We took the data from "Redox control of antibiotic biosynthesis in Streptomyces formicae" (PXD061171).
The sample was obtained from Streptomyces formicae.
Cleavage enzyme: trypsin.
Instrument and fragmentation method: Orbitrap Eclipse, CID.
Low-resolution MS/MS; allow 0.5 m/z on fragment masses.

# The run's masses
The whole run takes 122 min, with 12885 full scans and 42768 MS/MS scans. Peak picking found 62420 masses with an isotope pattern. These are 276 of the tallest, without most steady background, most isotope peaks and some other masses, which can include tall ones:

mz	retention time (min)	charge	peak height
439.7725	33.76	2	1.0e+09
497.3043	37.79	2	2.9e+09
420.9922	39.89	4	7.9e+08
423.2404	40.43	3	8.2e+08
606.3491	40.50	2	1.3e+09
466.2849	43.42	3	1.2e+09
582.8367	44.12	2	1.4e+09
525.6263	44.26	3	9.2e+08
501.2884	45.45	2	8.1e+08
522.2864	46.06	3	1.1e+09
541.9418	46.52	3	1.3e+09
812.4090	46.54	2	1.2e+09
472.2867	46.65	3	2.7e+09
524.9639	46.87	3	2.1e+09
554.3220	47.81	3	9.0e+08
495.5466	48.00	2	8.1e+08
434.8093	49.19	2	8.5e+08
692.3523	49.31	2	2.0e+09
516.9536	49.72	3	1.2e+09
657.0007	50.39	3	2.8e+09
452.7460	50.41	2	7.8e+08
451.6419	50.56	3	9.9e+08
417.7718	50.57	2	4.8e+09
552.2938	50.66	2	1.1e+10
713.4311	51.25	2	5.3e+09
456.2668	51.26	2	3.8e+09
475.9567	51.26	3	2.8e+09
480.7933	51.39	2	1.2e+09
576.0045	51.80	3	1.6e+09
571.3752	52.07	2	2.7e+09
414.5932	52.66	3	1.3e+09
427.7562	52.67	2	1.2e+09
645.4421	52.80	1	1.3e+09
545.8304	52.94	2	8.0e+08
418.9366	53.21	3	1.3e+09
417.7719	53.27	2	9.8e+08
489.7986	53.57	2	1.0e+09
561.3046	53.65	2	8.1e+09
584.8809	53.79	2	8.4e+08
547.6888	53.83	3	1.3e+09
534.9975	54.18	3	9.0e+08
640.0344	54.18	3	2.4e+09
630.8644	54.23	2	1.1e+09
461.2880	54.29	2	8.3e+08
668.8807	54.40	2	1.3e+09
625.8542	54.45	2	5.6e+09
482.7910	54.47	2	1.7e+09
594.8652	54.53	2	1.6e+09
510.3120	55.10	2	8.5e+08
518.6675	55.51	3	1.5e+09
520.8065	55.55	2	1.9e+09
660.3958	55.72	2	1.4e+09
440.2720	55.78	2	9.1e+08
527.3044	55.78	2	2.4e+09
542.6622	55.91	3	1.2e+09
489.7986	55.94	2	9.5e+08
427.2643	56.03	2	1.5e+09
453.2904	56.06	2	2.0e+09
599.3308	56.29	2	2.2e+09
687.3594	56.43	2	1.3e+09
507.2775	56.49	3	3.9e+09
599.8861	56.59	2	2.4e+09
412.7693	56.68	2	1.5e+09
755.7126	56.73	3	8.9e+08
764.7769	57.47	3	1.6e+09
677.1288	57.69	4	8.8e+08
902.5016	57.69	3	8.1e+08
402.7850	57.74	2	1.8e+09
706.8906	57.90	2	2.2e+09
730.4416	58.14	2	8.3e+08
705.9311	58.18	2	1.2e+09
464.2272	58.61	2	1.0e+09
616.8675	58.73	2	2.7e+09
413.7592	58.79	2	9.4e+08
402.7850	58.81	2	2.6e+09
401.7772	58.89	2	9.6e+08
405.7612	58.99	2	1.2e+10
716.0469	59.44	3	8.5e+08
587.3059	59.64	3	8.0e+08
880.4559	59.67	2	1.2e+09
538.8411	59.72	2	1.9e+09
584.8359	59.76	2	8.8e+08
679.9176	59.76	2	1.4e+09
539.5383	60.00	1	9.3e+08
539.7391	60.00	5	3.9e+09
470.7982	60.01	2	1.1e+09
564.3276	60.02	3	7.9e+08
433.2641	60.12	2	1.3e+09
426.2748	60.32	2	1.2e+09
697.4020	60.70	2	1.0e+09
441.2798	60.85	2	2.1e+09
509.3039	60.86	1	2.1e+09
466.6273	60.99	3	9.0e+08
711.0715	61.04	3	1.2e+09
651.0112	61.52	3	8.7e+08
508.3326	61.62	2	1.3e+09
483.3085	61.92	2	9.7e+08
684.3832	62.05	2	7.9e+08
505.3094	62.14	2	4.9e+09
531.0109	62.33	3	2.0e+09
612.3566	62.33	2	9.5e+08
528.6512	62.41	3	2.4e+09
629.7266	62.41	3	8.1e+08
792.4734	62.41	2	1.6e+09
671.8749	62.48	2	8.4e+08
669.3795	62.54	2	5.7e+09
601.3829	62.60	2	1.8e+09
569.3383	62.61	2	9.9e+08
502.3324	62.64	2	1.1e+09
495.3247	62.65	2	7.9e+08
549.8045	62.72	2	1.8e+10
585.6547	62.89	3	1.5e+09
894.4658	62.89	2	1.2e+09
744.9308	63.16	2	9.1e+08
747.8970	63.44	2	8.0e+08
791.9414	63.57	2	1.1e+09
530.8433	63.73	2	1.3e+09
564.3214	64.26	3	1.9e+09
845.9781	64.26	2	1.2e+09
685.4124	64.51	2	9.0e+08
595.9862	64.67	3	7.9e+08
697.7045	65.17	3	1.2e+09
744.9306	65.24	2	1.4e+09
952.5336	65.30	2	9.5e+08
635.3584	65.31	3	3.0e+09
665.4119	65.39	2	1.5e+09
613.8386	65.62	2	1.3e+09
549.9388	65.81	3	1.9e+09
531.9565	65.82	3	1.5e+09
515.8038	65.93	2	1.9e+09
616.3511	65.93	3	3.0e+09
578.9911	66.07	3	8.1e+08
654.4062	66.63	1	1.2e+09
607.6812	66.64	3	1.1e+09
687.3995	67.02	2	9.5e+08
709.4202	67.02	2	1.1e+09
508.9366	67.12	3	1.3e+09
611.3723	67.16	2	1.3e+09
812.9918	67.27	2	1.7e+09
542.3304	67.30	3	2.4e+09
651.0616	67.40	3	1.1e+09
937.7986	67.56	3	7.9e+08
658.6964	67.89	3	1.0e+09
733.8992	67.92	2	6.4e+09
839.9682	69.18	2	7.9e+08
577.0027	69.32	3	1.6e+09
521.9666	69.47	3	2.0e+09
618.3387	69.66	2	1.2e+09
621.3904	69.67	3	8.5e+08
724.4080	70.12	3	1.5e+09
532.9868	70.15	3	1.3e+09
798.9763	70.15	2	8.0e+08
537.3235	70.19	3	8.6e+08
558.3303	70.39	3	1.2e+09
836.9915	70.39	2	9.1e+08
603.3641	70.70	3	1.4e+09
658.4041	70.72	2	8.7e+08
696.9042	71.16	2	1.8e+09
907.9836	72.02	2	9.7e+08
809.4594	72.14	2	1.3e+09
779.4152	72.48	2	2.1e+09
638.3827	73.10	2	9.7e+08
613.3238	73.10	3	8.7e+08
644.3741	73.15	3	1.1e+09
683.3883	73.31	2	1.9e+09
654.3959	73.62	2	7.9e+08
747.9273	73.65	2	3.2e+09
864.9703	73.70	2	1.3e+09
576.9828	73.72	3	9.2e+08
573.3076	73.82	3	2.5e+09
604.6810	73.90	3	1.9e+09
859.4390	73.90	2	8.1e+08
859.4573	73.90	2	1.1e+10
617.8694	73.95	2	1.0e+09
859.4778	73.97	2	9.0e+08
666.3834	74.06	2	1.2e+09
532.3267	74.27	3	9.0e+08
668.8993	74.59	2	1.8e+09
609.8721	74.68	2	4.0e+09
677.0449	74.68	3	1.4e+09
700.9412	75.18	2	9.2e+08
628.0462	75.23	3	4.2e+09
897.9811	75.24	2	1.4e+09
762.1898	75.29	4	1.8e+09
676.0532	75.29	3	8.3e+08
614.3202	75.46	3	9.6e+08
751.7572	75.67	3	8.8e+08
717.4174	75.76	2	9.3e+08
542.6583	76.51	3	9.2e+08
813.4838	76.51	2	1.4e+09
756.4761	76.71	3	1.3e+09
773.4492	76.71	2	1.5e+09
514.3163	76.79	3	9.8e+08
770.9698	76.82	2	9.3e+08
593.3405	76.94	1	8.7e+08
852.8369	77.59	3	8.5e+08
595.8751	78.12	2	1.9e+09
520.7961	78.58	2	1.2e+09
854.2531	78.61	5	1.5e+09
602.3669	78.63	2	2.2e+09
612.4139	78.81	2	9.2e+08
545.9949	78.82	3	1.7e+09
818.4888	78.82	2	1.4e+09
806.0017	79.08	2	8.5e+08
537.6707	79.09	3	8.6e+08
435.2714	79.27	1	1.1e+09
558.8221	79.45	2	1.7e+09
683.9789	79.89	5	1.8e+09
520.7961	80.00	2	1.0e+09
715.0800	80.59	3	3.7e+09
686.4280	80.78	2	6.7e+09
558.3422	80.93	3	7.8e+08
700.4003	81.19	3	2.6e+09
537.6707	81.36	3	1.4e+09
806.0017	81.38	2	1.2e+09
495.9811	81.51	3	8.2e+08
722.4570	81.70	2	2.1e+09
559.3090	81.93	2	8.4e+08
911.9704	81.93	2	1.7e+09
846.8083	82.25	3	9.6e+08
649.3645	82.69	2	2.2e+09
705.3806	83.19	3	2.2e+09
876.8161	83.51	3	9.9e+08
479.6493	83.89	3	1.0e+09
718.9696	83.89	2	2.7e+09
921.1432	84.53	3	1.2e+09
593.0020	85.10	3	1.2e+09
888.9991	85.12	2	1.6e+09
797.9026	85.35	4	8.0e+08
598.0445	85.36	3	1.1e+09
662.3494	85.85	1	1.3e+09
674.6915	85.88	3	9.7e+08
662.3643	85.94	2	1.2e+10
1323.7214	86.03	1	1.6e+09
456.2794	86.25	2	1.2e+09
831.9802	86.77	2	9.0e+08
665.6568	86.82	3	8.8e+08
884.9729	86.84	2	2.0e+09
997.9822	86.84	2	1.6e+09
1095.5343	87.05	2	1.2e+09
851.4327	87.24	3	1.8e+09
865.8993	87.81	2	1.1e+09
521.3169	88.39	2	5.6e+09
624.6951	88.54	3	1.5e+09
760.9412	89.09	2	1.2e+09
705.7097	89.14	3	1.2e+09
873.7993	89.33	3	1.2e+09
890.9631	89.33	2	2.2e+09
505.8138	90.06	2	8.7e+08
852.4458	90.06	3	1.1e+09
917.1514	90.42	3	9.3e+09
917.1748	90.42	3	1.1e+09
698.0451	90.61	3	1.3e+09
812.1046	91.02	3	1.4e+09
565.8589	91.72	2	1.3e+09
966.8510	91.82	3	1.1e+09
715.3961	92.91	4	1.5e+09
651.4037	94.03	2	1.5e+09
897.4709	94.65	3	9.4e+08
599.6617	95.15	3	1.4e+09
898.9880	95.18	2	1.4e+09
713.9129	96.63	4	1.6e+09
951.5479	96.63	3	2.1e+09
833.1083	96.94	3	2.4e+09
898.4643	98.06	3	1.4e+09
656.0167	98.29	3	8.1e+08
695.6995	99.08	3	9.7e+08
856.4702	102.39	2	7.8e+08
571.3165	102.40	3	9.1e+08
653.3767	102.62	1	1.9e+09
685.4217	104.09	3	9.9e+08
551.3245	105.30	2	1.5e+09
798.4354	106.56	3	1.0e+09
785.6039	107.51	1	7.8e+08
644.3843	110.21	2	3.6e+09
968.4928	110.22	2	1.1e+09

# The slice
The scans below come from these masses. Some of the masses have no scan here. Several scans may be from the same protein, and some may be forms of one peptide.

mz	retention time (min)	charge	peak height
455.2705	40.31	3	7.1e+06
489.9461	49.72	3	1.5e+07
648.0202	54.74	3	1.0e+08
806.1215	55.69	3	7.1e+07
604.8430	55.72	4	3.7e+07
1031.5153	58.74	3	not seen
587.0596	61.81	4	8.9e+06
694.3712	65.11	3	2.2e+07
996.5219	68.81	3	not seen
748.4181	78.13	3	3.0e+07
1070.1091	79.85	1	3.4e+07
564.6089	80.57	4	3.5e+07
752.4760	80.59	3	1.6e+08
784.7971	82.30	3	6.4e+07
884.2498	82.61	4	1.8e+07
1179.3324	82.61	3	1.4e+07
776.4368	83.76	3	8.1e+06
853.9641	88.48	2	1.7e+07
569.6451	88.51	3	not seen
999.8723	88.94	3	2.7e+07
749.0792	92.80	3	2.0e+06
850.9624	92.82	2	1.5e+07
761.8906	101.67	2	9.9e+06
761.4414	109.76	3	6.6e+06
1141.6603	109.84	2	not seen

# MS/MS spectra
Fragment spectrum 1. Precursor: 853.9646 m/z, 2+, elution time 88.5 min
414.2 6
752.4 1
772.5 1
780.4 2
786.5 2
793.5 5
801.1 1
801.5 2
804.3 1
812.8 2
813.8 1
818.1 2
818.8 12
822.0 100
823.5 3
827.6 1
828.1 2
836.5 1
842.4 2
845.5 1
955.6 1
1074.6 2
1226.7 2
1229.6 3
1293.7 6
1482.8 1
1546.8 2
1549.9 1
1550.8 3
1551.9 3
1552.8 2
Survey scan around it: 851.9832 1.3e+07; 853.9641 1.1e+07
Possible identities:
* [+304.2071]-M[+15.9949]NWLTIVDAAPR (0.90)
Labelled peaks: 414.2 (y4), 842.4 (y8), 1293.7 (b8)

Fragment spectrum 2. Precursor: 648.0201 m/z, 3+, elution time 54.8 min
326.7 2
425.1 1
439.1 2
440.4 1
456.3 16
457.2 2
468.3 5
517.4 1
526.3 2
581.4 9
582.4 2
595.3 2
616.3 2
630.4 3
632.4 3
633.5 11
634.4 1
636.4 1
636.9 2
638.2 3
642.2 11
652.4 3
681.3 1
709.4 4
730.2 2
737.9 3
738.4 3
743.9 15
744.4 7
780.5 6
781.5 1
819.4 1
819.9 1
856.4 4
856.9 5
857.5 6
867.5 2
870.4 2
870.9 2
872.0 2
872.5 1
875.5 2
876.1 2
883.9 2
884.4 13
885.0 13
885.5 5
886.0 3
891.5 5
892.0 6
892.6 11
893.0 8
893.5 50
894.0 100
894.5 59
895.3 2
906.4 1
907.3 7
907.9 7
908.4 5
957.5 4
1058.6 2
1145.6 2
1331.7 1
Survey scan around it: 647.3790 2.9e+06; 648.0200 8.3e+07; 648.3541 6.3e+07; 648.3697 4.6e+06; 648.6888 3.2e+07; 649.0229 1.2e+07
Possible identities:
* [+304.2071]-YIAQSTTFNRPPSR (0.99)
Labelled peaks: 456.3 (y4), 457.2 (y4 iso1), 468.3 (b1), 526.3 (b7-H2O++), 581.4 (b2), 582.4 (b2 iso1), 642.2 (parent-H2O+++), 652.4 (b3), 709.4 (y6-NH3), 737.9 (y13++), 743.9 (b10++), 780.5 (b4), 781.5 (b4 iso1), 856.4 (y7-NH3), 885.0 (b13++), 957.5 (y8-NH3)

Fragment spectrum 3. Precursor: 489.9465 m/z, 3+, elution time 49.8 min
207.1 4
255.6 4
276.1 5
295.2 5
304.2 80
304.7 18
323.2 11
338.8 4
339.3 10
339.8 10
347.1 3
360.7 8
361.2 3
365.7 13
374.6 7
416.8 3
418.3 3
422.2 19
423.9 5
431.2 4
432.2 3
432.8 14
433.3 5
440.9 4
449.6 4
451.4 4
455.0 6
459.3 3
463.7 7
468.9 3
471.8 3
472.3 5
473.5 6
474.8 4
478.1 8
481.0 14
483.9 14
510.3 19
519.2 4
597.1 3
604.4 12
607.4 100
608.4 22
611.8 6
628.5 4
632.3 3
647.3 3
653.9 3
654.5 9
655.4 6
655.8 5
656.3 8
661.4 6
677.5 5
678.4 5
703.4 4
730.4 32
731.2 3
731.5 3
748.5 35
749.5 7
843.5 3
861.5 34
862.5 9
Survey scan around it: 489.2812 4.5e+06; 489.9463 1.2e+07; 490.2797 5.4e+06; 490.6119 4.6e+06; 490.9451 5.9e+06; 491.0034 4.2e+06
Possible identities:
* [+304.2071]-IADGSLPPHTR (0.99)
Labelled peaks: 304.2 (y5++), 360.7 (y6++), 365.7 (b5-H2O++), 418.3 (b1), 422.2 (b6-H2O++), 432.8 (y8++), 483.9 (parent-H2O+++), 510.3 (y4), 604.4 (b3), 607.4 (y5), 608.4 (y5 iso1), 661.4 (b4), 730.4 (b5-H2O), 748.5 (b5), 749.5 (b5 iso1), 861.5 (b6), 862.5 (b6 iso1)

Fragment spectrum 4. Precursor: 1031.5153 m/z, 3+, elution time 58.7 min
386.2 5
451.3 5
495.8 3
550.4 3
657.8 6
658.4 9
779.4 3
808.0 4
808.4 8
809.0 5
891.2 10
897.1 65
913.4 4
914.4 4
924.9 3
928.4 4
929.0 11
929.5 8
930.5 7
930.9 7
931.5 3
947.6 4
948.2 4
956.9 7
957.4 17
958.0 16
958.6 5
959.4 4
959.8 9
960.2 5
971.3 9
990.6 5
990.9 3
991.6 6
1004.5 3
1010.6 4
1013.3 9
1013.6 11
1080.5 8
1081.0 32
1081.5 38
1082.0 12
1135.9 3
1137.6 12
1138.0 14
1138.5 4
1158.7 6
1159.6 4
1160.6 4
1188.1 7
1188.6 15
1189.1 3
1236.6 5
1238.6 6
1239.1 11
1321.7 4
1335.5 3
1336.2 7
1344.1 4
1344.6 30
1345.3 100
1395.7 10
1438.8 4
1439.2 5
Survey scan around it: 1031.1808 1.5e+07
Possible identities: not identified

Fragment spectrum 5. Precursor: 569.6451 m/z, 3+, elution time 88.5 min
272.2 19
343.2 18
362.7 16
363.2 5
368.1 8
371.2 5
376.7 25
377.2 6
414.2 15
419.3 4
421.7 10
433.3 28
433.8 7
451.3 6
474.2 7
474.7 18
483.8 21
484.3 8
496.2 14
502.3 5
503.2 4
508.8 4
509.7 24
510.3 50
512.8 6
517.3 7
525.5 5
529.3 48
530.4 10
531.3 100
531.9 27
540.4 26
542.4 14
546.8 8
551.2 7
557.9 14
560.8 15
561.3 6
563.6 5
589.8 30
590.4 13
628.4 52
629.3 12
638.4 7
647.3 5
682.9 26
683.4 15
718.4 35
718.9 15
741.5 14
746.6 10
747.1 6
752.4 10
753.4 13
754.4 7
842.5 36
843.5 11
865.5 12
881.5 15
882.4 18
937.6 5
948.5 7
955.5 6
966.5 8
Possible identities:
* [+304.2071]-M[+15.9949]NWLTIVDAAPR (0.98)
Labelled peaks: 272.2 (y2), 343.2 (y3), 371.2 (y7++), 414.2 (y4), 421.7 (y8++), 529.3 (y5), 530.4 (y5 iso1), 531.3 (b6-H2O++), 540.4 (b6++), 589.8 (b7++), 628.4 (y6 or y11++), 638.4 (b8-H2O++), 647.3 (b8++), 682.9 (b9++), 718.4 (b10++), 741.5 (y7), 752.4 (b3), 842.5 (y8), 843.5 (y8 iso1), 865.5 (b4), 937.6 (y9-H2O), 948.5 (b5-H2O), 955.5 (y9), 966.5 (b5)

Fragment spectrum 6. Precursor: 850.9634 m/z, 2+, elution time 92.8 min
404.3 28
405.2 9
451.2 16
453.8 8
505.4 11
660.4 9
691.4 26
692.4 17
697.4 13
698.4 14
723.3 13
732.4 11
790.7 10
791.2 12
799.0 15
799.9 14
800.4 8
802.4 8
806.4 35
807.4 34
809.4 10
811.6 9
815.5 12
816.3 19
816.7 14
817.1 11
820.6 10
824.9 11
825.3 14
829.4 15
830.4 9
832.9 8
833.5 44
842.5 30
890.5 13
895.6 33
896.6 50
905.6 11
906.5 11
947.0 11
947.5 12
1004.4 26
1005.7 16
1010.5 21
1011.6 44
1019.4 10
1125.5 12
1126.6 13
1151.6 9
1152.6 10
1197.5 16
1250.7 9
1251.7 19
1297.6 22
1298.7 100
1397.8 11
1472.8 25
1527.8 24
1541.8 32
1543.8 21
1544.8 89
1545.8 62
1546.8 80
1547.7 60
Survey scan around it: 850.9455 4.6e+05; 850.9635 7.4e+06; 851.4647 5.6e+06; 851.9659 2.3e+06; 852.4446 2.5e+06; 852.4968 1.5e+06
Possible identities:
* [+304.2071]-VTADDVVFVFER (0.99)
Labelled peaks: 404.3 (b1), 405.2 (b1 iso1), 451.2 (y3), 505.4 (b2), 691.4 (b4), 697.4 (y5), 806.4 (b5), 895.6 (y7), 905.6 (b6), 1004.4 (b7), 1010.5 (y8), 1125.5 (y9), 1151.6 (b8), 1250.7 (b9), 1297.6 (y11), 1397.8 (b10)

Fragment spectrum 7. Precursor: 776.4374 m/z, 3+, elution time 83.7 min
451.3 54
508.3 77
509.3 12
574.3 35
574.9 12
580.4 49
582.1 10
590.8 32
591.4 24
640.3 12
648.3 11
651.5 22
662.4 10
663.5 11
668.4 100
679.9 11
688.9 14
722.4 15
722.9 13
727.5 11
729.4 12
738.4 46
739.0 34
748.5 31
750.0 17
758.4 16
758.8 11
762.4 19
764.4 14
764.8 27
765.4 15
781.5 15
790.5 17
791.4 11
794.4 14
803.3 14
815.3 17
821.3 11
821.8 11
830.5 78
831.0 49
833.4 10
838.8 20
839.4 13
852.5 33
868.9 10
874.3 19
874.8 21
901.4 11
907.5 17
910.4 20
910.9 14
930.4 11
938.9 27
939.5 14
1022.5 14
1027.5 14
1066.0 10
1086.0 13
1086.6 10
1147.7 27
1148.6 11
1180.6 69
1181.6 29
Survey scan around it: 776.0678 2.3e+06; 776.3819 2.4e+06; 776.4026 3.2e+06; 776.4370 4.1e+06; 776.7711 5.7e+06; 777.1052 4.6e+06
Possible identities:
* [+304.2071]-IM[+15.9949]ASALDGTPVVALC[+57.0215]GK[+304.2071] (0.99)
Labelled peaks: 451.3 (y1), 508.3 (y2), 509.3 (y2 iso1), 574.3 (y8++), 590.8 (b9++), 668.4 (y3), 688.9 (b11++), 738.4 (b12++), 781.5 (y4), 794.4 (b5), 830.5 (b14++), 852.5 (y5), 907.5 (b6), 910.4 (b15++), 1022.5 (b7), 1147.7 (y8), 1148.6 (y8 iso1), 1180.6 (b9), 1181.6 (b9 iso1)

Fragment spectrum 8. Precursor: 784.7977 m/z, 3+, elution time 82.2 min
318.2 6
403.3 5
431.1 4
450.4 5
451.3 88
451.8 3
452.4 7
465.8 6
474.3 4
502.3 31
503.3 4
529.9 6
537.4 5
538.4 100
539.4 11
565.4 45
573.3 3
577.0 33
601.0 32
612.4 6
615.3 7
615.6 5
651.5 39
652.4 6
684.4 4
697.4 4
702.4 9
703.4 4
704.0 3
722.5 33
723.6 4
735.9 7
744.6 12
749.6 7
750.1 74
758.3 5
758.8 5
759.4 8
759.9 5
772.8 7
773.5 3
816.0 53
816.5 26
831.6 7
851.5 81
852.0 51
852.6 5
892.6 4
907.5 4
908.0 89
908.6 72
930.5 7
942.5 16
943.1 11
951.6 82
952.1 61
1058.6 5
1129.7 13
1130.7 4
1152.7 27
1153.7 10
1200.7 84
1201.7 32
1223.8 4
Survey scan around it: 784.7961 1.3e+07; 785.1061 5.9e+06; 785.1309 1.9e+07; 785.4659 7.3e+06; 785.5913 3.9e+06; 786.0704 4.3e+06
Possible identities:
* [+304.2071]-LVGEQVQAAPYGIAISK[+304.2071] (0.99)
Labelled peaks: 451.3 (y1), 538.4 (y2), 539.4 (y2 iso1), 565.4 (b8++), 577.0 (y8++), 601.0 (b9++), 612.4 (y9++), 651.5 (y3), 652.4 (y3 iso1), 722.5 (y4), 723.6 (y4 iso1), 816.0 (b13++), 831.6 (b5), 851.5 (b14++), 892.6 (y6), 908.0 (b15++), 930.5 (b6), 942.5 (b16-H2O++), 951.6 (b16++), 1058.6 (b7), 1129.7 (b8), 1130.7 (b8 iso1), 1152.7 (y8), 1153.7 (y8 iso1), 1200.7 (b9), 1201.7 (b9 iso1), 1223.8 (y9)

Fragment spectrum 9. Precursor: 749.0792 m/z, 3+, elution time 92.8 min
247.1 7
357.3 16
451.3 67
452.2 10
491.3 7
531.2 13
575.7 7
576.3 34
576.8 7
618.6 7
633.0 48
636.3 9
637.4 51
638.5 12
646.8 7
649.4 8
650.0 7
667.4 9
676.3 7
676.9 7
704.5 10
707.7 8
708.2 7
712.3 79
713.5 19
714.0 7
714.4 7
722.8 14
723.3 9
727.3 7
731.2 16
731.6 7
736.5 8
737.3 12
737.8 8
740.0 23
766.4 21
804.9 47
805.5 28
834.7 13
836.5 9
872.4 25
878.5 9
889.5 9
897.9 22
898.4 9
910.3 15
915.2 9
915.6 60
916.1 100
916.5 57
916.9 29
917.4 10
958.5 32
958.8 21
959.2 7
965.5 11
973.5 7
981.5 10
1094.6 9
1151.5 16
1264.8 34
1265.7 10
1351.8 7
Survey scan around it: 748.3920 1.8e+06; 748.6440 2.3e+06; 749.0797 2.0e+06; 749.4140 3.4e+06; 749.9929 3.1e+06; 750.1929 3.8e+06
Possible identities:
* [+304.2071]-IFASIEEGISQEN[+0.9840]AK[+304.2071] (0.95)
Labelled peaks: 451.3 (y1), 452.2 (y1 iso1), 491.3 (y6++), 576.3 (y8++ or b8++), 633.0 (b9++), 636.3 (b3), 637.4 (y3), 638.5 (y3 iso1), 667.4 (b10-H2O++), 676.3 (b10++), 723.3 (b4), 766.4 (y4), 804.9 (b12++), 836.5 (b5), 897.9 (b14++), 965.5 (b6), 981.5 (y6), 1094.6 (y7 or b7), 1151.5 (y8 or b8), 1264.8 (b9), 1265.7 (b9 iso1), 1351.8 (b10)

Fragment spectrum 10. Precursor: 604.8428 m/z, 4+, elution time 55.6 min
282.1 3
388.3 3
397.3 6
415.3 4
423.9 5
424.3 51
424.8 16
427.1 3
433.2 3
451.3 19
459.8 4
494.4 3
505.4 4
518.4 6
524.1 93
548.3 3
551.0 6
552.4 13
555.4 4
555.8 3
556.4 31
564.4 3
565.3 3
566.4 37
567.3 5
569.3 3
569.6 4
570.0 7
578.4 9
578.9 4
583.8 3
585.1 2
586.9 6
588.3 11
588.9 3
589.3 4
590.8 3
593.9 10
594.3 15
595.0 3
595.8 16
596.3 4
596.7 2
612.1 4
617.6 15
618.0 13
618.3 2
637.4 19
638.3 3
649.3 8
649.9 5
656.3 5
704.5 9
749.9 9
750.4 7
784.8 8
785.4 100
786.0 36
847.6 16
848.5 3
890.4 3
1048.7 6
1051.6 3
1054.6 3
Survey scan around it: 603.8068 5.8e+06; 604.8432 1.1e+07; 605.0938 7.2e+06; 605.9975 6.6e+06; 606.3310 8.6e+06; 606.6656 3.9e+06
Possible identities:
* [+304.2071]-DK[+304.2071]GSDSVSNAPLADK[+304.2071] (0.99)
Labelled peaks: 424.3 (y5++), 451.3 (y1), 459.8 (y6++), 548.3 (y2-H2O), 556.4 (b5++), 566.4 (y2), 567.3 (y2 iso1), 637.4 (y3), 638.3 (y3 iso1), 749.9 (b9++), 785.4 (b10++), 847.6 (y5), 848.5 (y5 iso1)

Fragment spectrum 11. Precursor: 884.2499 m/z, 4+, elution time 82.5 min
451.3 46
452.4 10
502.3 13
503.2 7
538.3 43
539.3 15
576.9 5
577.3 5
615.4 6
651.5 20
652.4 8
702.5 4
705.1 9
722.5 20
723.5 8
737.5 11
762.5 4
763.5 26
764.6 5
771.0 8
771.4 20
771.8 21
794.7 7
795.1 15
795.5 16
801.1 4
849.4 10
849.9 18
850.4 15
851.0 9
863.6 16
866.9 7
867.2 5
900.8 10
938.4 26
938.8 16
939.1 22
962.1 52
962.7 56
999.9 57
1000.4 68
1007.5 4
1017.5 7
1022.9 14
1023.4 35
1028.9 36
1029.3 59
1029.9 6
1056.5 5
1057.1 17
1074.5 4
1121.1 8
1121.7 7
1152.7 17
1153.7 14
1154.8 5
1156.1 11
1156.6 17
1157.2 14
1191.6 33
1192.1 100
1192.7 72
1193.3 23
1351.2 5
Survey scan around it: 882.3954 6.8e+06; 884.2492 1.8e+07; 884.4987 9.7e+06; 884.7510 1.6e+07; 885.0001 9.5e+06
Compared with scan 8, this peptide measures about 1181.60 Da heavier. Recurring here: scan 8's y1, y2, y3, y4, y8 and y8++. Moved by the same mass, divided by the ion's charge: that scan's b8++ to 1156.6 (b17++ here), b9++ to 1192.1 (b18++ here).
Possible identities:
* [+304.2071]-TSGGGK[+304.2071]DFQLVGEQVQAAPYGIAISK[+304.2071] (0.90)
Labelled peaks: 451.3 (y1), 452.4 (y1 iso1), 538.3 (y2), 539.3 (y2 iso1), 576.9 (y8++), 651.5 (y3), 652.4 (y3 iso1), 722.5 (y4), 723.5 (y4 iso1), 1007.5 (b14++), 1056.5 (b15++), 1121.1 (b16++), 1152.7 (y8), 1153.7 (y8 iso1), 1156.6 (b17++), 1192.1 (b18++)

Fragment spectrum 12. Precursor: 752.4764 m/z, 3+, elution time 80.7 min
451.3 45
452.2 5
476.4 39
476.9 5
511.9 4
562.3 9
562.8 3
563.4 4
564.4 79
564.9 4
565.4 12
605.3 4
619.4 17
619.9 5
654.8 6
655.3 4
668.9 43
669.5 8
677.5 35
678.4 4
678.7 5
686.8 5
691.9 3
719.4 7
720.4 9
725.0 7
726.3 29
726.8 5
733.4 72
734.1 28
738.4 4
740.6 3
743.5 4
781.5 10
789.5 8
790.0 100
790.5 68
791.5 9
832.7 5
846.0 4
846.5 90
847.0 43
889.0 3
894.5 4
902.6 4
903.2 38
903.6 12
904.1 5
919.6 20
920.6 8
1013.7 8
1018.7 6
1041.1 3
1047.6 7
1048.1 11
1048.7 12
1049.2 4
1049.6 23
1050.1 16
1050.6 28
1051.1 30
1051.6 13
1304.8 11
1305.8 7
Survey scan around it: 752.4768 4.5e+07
Possible identities:
* [+304.2071]-K[+304.2071]VDATNVELILK[+304.2071] (0.99)
Labelled peaks: 451.3 (y1), 452.2 (y1 iso1), 476.4 (b3++), 511.9 (b4++), 562.3 (b5++), 564.4 (y2), 619.4 (b6++), 668.9 (b7++), 677.5 (y3), 678.4 (y3 iso1), 733.4 (b8++), 790.0 (b9++), 790.5 (y4), 791.5 (y4 iso1), 846.5 (b10++), 902.6 (y5-NH3), 903.2 (b11++), 919.6 (y5), 920.6 (y5 iso1), 1018.7 (y6), 1304.8 (y9), 1305.8 (y9 iso1)

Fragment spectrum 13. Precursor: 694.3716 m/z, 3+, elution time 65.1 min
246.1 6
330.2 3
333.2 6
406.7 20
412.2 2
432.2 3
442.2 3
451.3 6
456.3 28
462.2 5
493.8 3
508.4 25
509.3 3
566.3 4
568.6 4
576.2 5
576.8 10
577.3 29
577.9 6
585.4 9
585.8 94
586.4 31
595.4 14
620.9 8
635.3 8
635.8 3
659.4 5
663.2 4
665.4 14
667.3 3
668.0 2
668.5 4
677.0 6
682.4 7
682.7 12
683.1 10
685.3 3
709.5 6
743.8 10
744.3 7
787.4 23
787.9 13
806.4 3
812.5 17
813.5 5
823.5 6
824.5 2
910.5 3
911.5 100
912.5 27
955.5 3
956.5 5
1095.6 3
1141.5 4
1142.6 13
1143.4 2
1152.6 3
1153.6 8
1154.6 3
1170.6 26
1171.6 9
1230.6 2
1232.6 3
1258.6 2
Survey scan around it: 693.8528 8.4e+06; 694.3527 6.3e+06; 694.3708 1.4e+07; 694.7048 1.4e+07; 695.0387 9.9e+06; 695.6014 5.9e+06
Possible identities:
* [+304.2071]-NM[+15.9949]VFVPSYNNSGK[+304.2071] (0.99)
Labelled peaks: 406.7 (b4++), 451.3 (y1), 456.3 (b5++), 493.8 (y6++), 508.4 (y2), 509.3 (y2 iso1), 566.3 (b2), 576.8 (y8-H2O++), 585.8 (y8++), 595.4 (y3), 620.9 (b8-H2O++), 635.3 (y9++), 665.4 (b3), 709.5 (y4), 743.8 (b10++), 787.4 (b11++), 806.4 (y5-NH3), 812.5 (b4), 813.5 (b4 iso1), 823.5 (y5), 824.5 (y5 iso1), 911.5 (b5), 912.5 (b5 iso1), 1095.6 (b7), 1152.6 (y8-H2O), 1153.6 (y8-NH3), 1154.6 (y8-NH3 iso1), 1170.6 (y8), 1171.6 (y8 iso1), 1258.6 (b8)

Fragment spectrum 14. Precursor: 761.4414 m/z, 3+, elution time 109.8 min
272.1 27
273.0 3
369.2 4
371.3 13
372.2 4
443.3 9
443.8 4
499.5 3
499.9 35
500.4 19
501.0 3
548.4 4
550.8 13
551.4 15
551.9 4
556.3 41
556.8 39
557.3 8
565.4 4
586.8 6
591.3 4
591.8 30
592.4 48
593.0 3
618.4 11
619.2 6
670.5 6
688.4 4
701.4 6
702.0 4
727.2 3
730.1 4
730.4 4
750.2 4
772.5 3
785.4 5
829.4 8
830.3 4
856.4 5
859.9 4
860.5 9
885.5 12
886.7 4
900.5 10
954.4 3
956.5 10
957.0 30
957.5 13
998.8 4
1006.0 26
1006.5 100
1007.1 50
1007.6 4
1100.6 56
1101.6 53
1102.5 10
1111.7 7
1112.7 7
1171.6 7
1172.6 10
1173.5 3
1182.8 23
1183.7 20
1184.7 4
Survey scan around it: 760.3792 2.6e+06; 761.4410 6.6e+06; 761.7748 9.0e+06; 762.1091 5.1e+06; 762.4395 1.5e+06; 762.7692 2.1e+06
Possible identities:
* [+304.2071]-AELPGLLLAPFADGELVPR (0.99)
Labelled peaks: 272.1 (y2), 371.3 (y3), 372.2 (y3 iso1), 443.3 (b6++), 499.9 (b7++), 550.8 (y10++), 591.8 (b9++), 618.4 (b3), 670.5 (y6), 772.5 (b5), 785.4 (y7), 856.4 (y8), 885.5 (b6), 886.7 (b6 iso1), 900.5 (b15++), 957.0 (b16++), 1006.5 (b17++), 1100.6 (y10), 1111.7 (b8), 1171.6 (y11), 1182.8 (b9), 1183.7 (b9 iso1)

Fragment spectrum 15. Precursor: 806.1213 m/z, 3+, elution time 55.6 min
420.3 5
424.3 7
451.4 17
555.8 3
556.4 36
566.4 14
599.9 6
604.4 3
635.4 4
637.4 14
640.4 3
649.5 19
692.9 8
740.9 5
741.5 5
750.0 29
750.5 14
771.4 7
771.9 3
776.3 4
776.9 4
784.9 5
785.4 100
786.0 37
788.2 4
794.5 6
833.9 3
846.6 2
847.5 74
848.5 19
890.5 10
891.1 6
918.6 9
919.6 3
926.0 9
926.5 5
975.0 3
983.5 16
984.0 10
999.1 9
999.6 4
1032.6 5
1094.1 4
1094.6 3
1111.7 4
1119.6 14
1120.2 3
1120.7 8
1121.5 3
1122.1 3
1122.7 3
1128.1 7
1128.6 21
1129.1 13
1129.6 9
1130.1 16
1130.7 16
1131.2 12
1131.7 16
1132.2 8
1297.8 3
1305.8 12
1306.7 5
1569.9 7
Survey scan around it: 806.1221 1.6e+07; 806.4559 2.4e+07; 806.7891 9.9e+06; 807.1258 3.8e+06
Same neutral mass as scan 10, in a different charge state and at about the same time. Shared peaks include that scan's b5++, b9++, b10++, y1, y2, y3, y5 and y5++.
Possible identities:
* [+304.2071]-DK[+304.2071]GSDSVSNAPLADK[+304.2071] (0.99)
Labelled peaks: 420.3 (b1), 424.3 (y5++), 451.4 (y1), 556.4 (b5++), 566.4 (y2), 599.9 (b6++), 637.4 (y3), 640.4 (b7-H2O++), 649.5 (b7++), 692.9 (b8++), 740.9 (b9-H2O++), 750.0 (b9++), 750.5 (y4), 785.4 (b10++), 833.9 (b11++), 847.5 (y5), 848.5 (y5 iso1), 890.5 (b12++), 918.6 (y6), 919.6 (y6 iso1), 926.0 (b13++), 983.5 (b14++), 999.1 (y14++), 1032.6 (y7), 1094.6 (b5-NH3), 1111.7 (b5), 1119.6 (y8), 1297.8 (b7), 1305.8 (y10), 1306.7 (y10 iso1), 1569.9 (b10)

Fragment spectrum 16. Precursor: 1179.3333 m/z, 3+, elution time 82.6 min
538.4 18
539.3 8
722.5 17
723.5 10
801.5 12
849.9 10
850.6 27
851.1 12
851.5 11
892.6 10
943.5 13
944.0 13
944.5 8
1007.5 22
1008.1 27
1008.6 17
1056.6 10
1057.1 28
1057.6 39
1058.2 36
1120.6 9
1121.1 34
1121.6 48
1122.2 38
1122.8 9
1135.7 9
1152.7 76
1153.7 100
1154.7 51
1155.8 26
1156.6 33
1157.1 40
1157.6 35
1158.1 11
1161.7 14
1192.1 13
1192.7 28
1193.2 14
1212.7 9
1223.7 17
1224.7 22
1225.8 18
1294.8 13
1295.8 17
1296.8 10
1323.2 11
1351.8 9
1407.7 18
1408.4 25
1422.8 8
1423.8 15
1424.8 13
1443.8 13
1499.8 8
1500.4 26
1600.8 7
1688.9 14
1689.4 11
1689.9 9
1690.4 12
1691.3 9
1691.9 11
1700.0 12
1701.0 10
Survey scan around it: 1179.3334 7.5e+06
Possible identities:
* [+304.2071]-TSGGGK[+304.2071]DFQ[+0.9840]LVGEQVQAAPYGIAISK[+304.2071] selected as M+1 (0.65)
* [+304.2071]-TSGGGK[+304.2071]DFQLVGEQVQAAPYGIAISK[+304.2071] selected as M+2 (0.20)
Labelled peaks, taking the likeliest candidate: 538.4 (y2), 539.3 (y2 iso1), 722.5 (y4), 723.5 (y4 iso1), 850.6 (b11++), 892.6 (y6), 943.5 (b13++), 1007.5 (b14++), 1057.6 (b15++), 1121.1 (b16++), 1135.7 (y8-NH3), 1152.7 (y8), 1153.7 (y19-H2O++), 1156.6 (b17++), 1192.1 (b18++), 1223.7 (y9), 1294.8 (y10), 1407.7 (b22++), 1422.8 (y11), 1600.8 (b10), 1700.0 (b11), 1701.0 (b11 iso1)

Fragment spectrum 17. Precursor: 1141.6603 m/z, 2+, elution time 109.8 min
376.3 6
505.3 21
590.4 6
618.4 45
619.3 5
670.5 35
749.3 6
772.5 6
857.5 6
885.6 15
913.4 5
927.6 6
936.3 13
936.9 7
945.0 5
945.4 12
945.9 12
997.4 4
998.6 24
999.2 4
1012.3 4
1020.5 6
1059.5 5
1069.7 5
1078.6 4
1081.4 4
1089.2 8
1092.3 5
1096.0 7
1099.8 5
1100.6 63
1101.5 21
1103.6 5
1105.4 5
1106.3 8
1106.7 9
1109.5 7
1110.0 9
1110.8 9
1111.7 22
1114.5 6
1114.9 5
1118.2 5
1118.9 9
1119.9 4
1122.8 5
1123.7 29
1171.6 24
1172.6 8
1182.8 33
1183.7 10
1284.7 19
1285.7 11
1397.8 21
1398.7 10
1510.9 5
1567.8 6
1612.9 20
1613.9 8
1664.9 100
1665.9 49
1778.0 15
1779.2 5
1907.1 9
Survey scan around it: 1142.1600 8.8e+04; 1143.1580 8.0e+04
Same neutral mass as scan 14, at another charge and at about the same time. Recurring here: scan 14's b3, b5, b6, b8, b9, y6, y10 and y11.
Possible identities:
* [+304.2071]-AELPGLLLAPFADGELVPR (0.99)
Labelled peaks: 376.3 (b1), 505.3 (b2), 590.4 (a3), 618.4 (b3), 619.3 (b3 iso1), 670.5 (y6), 772.5 (b5), 857.5 (a6), 885.6 (b6), 998.6 (b7), 1100.6 (y10), 1101.5 (y10 iso1), 1111.7 (b8), 1171.6 (y11), 1172.6 (y11 iso1), 1182.8 (b9), 1183.7 (b9 iso1), 1284.7 (y12), 1285.7 (y12 iso1), 1397.8 (y13), 1398.7 (y13 iso1), 1510.9 (y14), 1567.8 (y15), 1612.9 (b13), 1613.9 (b13 iso1), 1664.9 (y16), 1665.9 (y16 iso1), 1778.0 (y17), 1779.2 (y17 iso1), 1907.1 (y18)

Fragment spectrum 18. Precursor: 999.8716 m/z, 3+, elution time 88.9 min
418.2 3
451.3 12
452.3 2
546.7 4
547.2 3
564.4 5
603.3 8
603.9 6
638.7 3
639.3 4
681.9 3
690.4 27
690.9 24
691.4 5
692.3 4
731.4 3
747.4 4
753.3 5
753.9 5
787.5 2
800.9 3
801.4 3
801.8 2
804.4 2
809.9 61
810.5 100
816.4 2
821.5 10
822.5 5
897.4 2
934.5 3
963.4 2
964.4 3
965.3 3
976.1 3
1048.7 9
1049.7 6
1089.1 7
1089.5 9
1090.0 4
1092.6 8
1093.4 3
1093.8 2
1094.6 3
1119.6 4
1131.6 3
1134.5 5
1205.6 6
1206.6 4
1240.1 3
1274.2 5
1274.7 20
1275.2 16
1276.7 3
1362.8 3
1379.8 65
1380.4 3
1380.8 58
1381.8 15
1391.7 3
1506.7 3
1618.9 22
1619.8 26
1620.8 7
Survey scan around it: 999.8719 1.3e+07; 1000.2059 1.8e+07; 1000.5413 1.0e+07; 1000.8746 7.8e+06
Possible identities:
* [+304.2071]-ISGGSADAEIADNIPYANIEQLK[+304.2071] (0.99)
Labelled peaks: 418.2 (b1), 451.3 (y1), 452.3 (y1 iso1), 564.4 (y2), 603.3 (b10++), 690.4 (y9++), 753.3 (b13++), 809.9 (b14++), 821.5 (y4), 822.5 (y4 iso1), 934.5 (y5), 963.4 (b8), 1048.7 (y6), 1049.7 (y6 iso1), 1089.5 (b19++), 1092.6 (b9), 1093.4 (b9 iso1), 1119.6 (y7), 1205.6 (b10), 1206.6 (b10 iso1), 1274.2 (b22++), 1276.7 (b11), 1362.8 (y9-NH3), 1379.8 (y9), 1391.7 (b12), 1618.9 (b14), 1619.8 (b14 iso1)

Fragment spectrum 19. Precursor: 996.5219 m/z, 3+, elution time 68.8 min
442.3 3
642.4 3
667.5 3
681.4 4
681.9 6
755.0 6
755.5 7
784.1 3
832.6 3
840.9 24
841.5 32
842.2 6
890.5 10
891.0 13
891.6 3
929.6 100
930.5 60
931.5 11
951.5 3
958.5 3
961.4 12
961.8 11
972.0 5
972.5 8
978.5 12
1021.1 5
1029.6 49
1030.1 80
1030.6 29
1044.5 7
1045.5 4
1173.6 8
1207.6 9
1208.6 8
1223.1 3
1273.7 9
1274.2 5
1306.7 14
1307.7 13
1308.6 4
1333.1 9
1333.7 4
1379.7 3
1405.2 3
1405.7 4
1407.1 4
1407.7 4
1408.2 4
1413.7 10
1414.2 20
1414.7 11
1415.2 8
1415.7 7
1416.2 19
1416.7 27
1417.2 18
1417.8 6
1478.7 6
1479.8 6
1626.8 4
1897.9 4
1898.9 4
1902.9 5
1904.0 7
Possible identities: no peptide assigned

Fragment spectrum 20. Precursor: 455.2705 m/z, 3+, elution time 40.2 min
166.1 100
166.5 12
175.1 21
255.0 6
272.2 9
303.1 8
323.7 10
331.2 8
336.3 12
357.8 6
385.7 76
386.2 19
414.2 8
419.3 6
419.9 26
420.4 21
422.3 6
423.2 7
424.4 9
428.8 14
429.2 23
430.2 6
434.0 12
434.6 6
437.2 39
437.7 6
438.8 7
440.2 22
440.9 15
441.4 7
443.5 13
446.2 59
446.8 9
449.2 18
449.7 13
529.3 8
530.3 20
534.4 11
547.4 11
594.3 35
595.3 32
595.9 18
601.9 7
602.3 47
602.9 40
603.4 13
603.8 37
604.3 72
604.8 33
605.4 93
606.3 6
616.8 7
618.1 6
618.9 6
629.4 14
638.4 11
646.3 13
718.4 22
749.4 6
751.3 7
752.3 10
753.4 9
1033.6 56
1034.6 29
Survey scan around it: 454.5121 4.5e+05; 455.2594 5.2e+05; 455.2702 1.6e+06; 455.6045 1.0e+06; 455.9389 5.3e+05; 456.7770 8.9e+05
Possible identities:
* [+304.2071]-TQAIVTDRR (0.99)
Labelled peaks: 166.1 (y2++), 175.1 (y1), 303.1 (b3++), 323.7 (y5++), 331.2 (y2), 429.2 (y3-NH3), 430.2 (y3-NH3 iso1), 446.2 (y3), 530.3 (y4-NH3), 534.4 (b2), 547.4 (y4), 605.4 (b3), 606.3 (b3 iso1), 646.3 (y5), 718.4 (b4), 1033.6 (b7), 1034.6 (b7 iso1)

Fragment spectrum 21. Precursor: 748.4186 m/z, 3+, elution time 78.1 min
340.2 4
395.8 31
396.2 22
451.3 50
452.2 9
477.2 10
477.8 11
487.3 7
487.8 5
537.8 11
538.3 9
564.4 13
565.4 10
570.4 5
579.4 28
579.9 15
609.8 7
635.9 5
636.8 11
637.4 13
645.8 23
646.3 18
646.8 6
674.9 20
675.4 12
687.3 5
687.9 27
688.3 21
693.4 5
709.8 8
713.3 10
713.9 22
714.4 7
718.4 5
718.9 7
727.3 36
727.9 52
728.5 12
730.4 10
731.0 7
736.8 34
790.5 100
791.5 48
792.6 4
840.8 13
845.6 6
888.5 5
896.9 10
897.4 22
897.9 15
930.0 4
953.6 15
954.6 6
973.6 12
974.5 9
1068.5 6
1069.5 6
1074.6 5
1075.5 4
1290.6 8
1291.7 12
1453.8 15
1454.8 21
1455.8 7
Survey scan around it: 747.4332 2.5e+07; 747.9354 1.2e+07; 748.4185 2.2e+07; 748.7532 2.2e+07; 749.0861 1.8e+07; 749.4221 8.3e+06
Possible identities:
* [+304.2071]-ALQLDGATTDYPEIK[+304.2071] (0.99)
Labelled peaks: 395.8 (y4++), 451.3 (y1), 452.2 (y1 iso1), 477.2 (y5++), 487.3 (b7++), 537.8 (b8++), 564.4 (y2), 579.4 (b9-H2O++), 635.9 (y8++), 636.8 (b10-H2O++), 645.8 (b10++), 675.4 (y3-H2O), 693.4 (y3), 718.4 (b11-H2O++), 727.3 (b11++), 730.4 (b4), 790.5 (y4), 791.5 (y4 iso1), 840.8 (b13++), 845.6 (b5), 897.4 (b14++), 953.6 (y5), 954.6 (y5 iso1), 973.6 (b7), 974.5 (b7 iso1), 1068.5 (y6), 1074.6 (b8), 1290.6 (b10), 1453.8 (b11)

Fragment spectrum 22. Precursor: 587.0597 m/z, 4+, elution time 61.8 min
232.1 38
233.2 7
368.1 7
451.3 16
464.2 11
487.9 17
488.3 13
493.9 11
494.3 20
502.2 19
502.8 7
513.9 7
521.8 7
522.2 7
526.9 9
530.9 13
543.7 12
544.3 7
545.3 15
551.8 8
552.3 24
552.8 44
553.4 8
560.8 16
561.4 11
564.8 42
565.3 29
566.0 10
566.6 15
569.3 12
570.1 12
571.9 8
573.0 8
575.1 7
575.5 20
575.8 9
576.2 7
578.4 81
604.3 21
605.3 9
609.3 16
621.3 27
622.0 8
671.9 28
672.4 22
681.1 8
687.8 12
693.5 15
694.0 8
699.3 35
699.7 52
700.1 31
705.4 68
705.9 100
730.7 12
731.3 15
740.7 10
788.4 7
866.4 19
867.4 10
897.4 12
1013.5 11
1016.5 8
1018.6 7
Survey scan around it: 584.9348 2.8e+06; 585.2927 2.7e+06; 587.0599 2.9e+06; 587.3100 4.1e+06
Possible identities:
* [+304.2071]-VAEFDHTLPSRPSISGDGR (0.90)
Labelled peaks: 232.1 (y2), 502.2 (b6++), 552.8 (b7++ or b12+++), 564.8 (y11++), 604.3 (y6 or b3), 609.3 (b8++), 621.3 (y12++), 671.9 (y13++), 705.4 (b17+++), 740.7 (y14++), 788.4 (y8), 866.4 (b5), 867.4 (b5 iso1)

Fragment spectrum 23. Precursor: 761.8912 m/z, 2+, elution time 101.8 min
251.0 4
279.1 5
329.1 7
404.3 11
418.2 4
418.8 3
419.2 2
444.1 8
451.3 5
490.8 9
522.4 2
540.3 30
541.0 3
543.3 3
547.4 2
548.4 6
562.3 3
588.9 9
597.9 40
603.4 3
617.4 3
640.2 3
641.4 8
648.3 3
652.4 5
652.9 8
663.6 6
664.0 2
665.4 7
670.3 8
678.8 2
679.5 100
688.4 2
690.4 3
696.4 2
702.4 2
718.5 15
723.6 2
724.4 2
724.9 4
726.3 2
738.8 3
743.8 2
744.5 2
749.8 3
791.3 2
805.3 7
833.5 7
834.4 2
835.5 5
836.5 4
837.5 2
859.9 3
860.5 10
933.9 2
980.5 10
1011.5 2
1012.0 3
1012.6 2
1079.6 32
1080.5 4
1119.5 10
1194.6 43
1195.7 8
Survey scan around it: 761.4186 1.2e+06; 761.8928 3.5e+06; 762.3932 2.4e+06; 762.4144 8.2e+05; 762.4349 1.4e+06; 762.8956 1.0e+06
Possible identities:
* [+304.2071]-VGTGVDFVDYF (0.99)
Labelled peaks: 329.1 (y2), 404.3 (b1), 444.1 (y3), 543.3 (y4), 562.3 (b3), 718.5 (b5), 805.3 (y6), 833.5 (b6), 834.4 (b6 iso1), 980.5 (b7), 1079.6 (b8), 1080.5 (b8 iso1), 1119.5 (y10), 1194.6 (b9), 1195.7 (b9 iso1)

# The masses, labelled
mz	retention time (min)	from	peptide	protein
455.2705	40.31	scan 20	[+304.2071]-TQAIVTDRR	Putative integral membrane protein (A0A291QBL3)
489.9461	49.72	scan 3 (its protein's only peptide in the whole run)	[+304.2071]-IADGSLPPHTR	Transcriptional regulator, GntR family (A0A291QFB4) (rests on one peptide)
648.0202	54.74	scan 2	[+304.2071]-YIAQSTTFNRPPSR	Uncharacterized protein (A0A291QMY5)
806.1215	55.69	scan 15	[+304.2071]-DK[+304.2071]GSDSVSNAPLADK[+304.2071]	Putative arginine/ornithine binding protein (A0A291QF40)
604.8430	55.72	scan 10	[+304.2071]-DK[+304.2071]GSDSVSNAPLADK[+304.2071]	Putative arginine/ornithine binding protein (A0A291QF40)
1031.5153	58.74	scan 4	unlabelled	-
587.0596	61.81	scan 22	[+304.2071]-VAEFDHTLPSRPSISGDGR	Uncharacterized protein (A0A291QMY5)
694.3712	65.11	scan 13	[+304.2071]-NM[+15.9949]VFVPSYNNSGK[+304.2071]	Putative secreted protein (A0A291QHM0)
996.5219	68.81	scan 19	unlabelled	-
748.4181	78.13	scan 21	[+304.2071]-ALQLDGATTDYPEIK[+304.2071]	Glycerophosphoryl diester phosphodiesterase (A0A291Q2W4)
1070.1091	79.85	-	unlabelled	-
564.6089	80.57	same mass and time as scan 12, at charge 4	[+304.2071]-K[+304.2071]VDATNVELILK[+304.2071]	ABC-type dipeptide transport system, periplasmic component (A0A291Q7R3)
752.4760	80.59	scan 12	[+304.2071]-K[+304.2071]VDATNVELILK[+304.2071]	ABC-type dipeptide transport system, periplasmic component (A0A291Q7R3)
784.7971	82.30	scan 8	[+304.2071]-LVGEQVQAAPYGIAISK[+304.2071]	Putative arginine/ornithine binding protein (A0A291QF40)
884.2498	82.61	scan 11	[+304.2071]-TSGGGK[+304.2071]DFQLVGEQVQAAPYGIAISK[+304.2071]	Putative arginine/ornithine binding protein (A0A291QF40)
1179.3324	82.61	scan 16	[+304.2071]-TSGGGK[+304.2071]DFQ[+0.9840]LVGEQVQAAPYGIAISK[+304.2071] selected as M+1 (uncertain)	Putative arginine/ornithine binding protein (A0A291QF40)
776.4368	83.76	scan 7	[+304.2071]-IM[+15.9949]ASALDGTPVVALC[+57.0215]GK[+304.2071]	DUF3039 domain-containing protein (A0A291Q8J4)
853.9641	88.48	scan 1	[+304.2071]-M[+15.9949]NWLTIVDAAPR	ABC-type dipeptide transport system, periplasmic component (A0A291Q7R3)
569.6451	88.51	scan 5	[+304.2071]-M[+15.9949]NWLTIVDAAPR	ABC-type dipeptide transport system, periplasmic component (A0A291Q7R3)
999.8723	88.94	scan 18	[+304.2071]-ISGGSADAEIADNIPYANIEQLK[+304.2071]	ABC-type dipeptide transport system, periplasmic component (A0A291Q7R3)
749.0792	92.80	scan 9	[+304.2071]-IFASIEEGISQEN[+0.9840]AK[+304.2071]	Nucleotide-binding protein J4032_03605 (A0ABY3WJK6)
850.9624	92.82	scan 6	[+304.2071]-VTADDVVFVFER	ABC-type dipeptide transport system, periplasmic component (A0A291Q7R3)
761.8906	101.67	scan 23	[+304.2071]-VGTGVDFVDYF	Putative arginine/ornithine binding protein (A0A291QF40)
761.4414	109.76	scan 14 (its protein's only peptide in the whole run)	[+304.2071]-AELPGLLLAPFADGELVPR	Carboxylic ester hydrolase (A0A291QFX4) (rests on one peptide)
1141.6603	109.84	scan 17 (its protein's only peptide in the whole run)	[+304.2071]-AELPGLLLAPFADGELVPR	Carboxylic ester hydrolase (A0A291QFX4) (rests on one peptide)

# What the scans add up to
- Scans 1, 5, 6, 12 and 18: 4 peptides of ABC-type dipeptide transport system, periplasmic component (KY5_2634, A0A291Q7R3). These scans cover residues 137-148, 171-182, 253-264 and 268-290 of its 547 residues.
- Scans 2 and 22: 2 peptides of Uncharacterized protein (KY5_7900c, A0A291QMY5). These scans cover residues 172-185 and 201-219 of its 370 residues.
- Scans 8, 10, 11, 15, 16 and 23: 4 peptides of Putative arginine/ornithine binding protein (KY5_5402c, A0A291QF40). These scans cover residues 42-56, 150-160 and 248-273 of its 318 residues.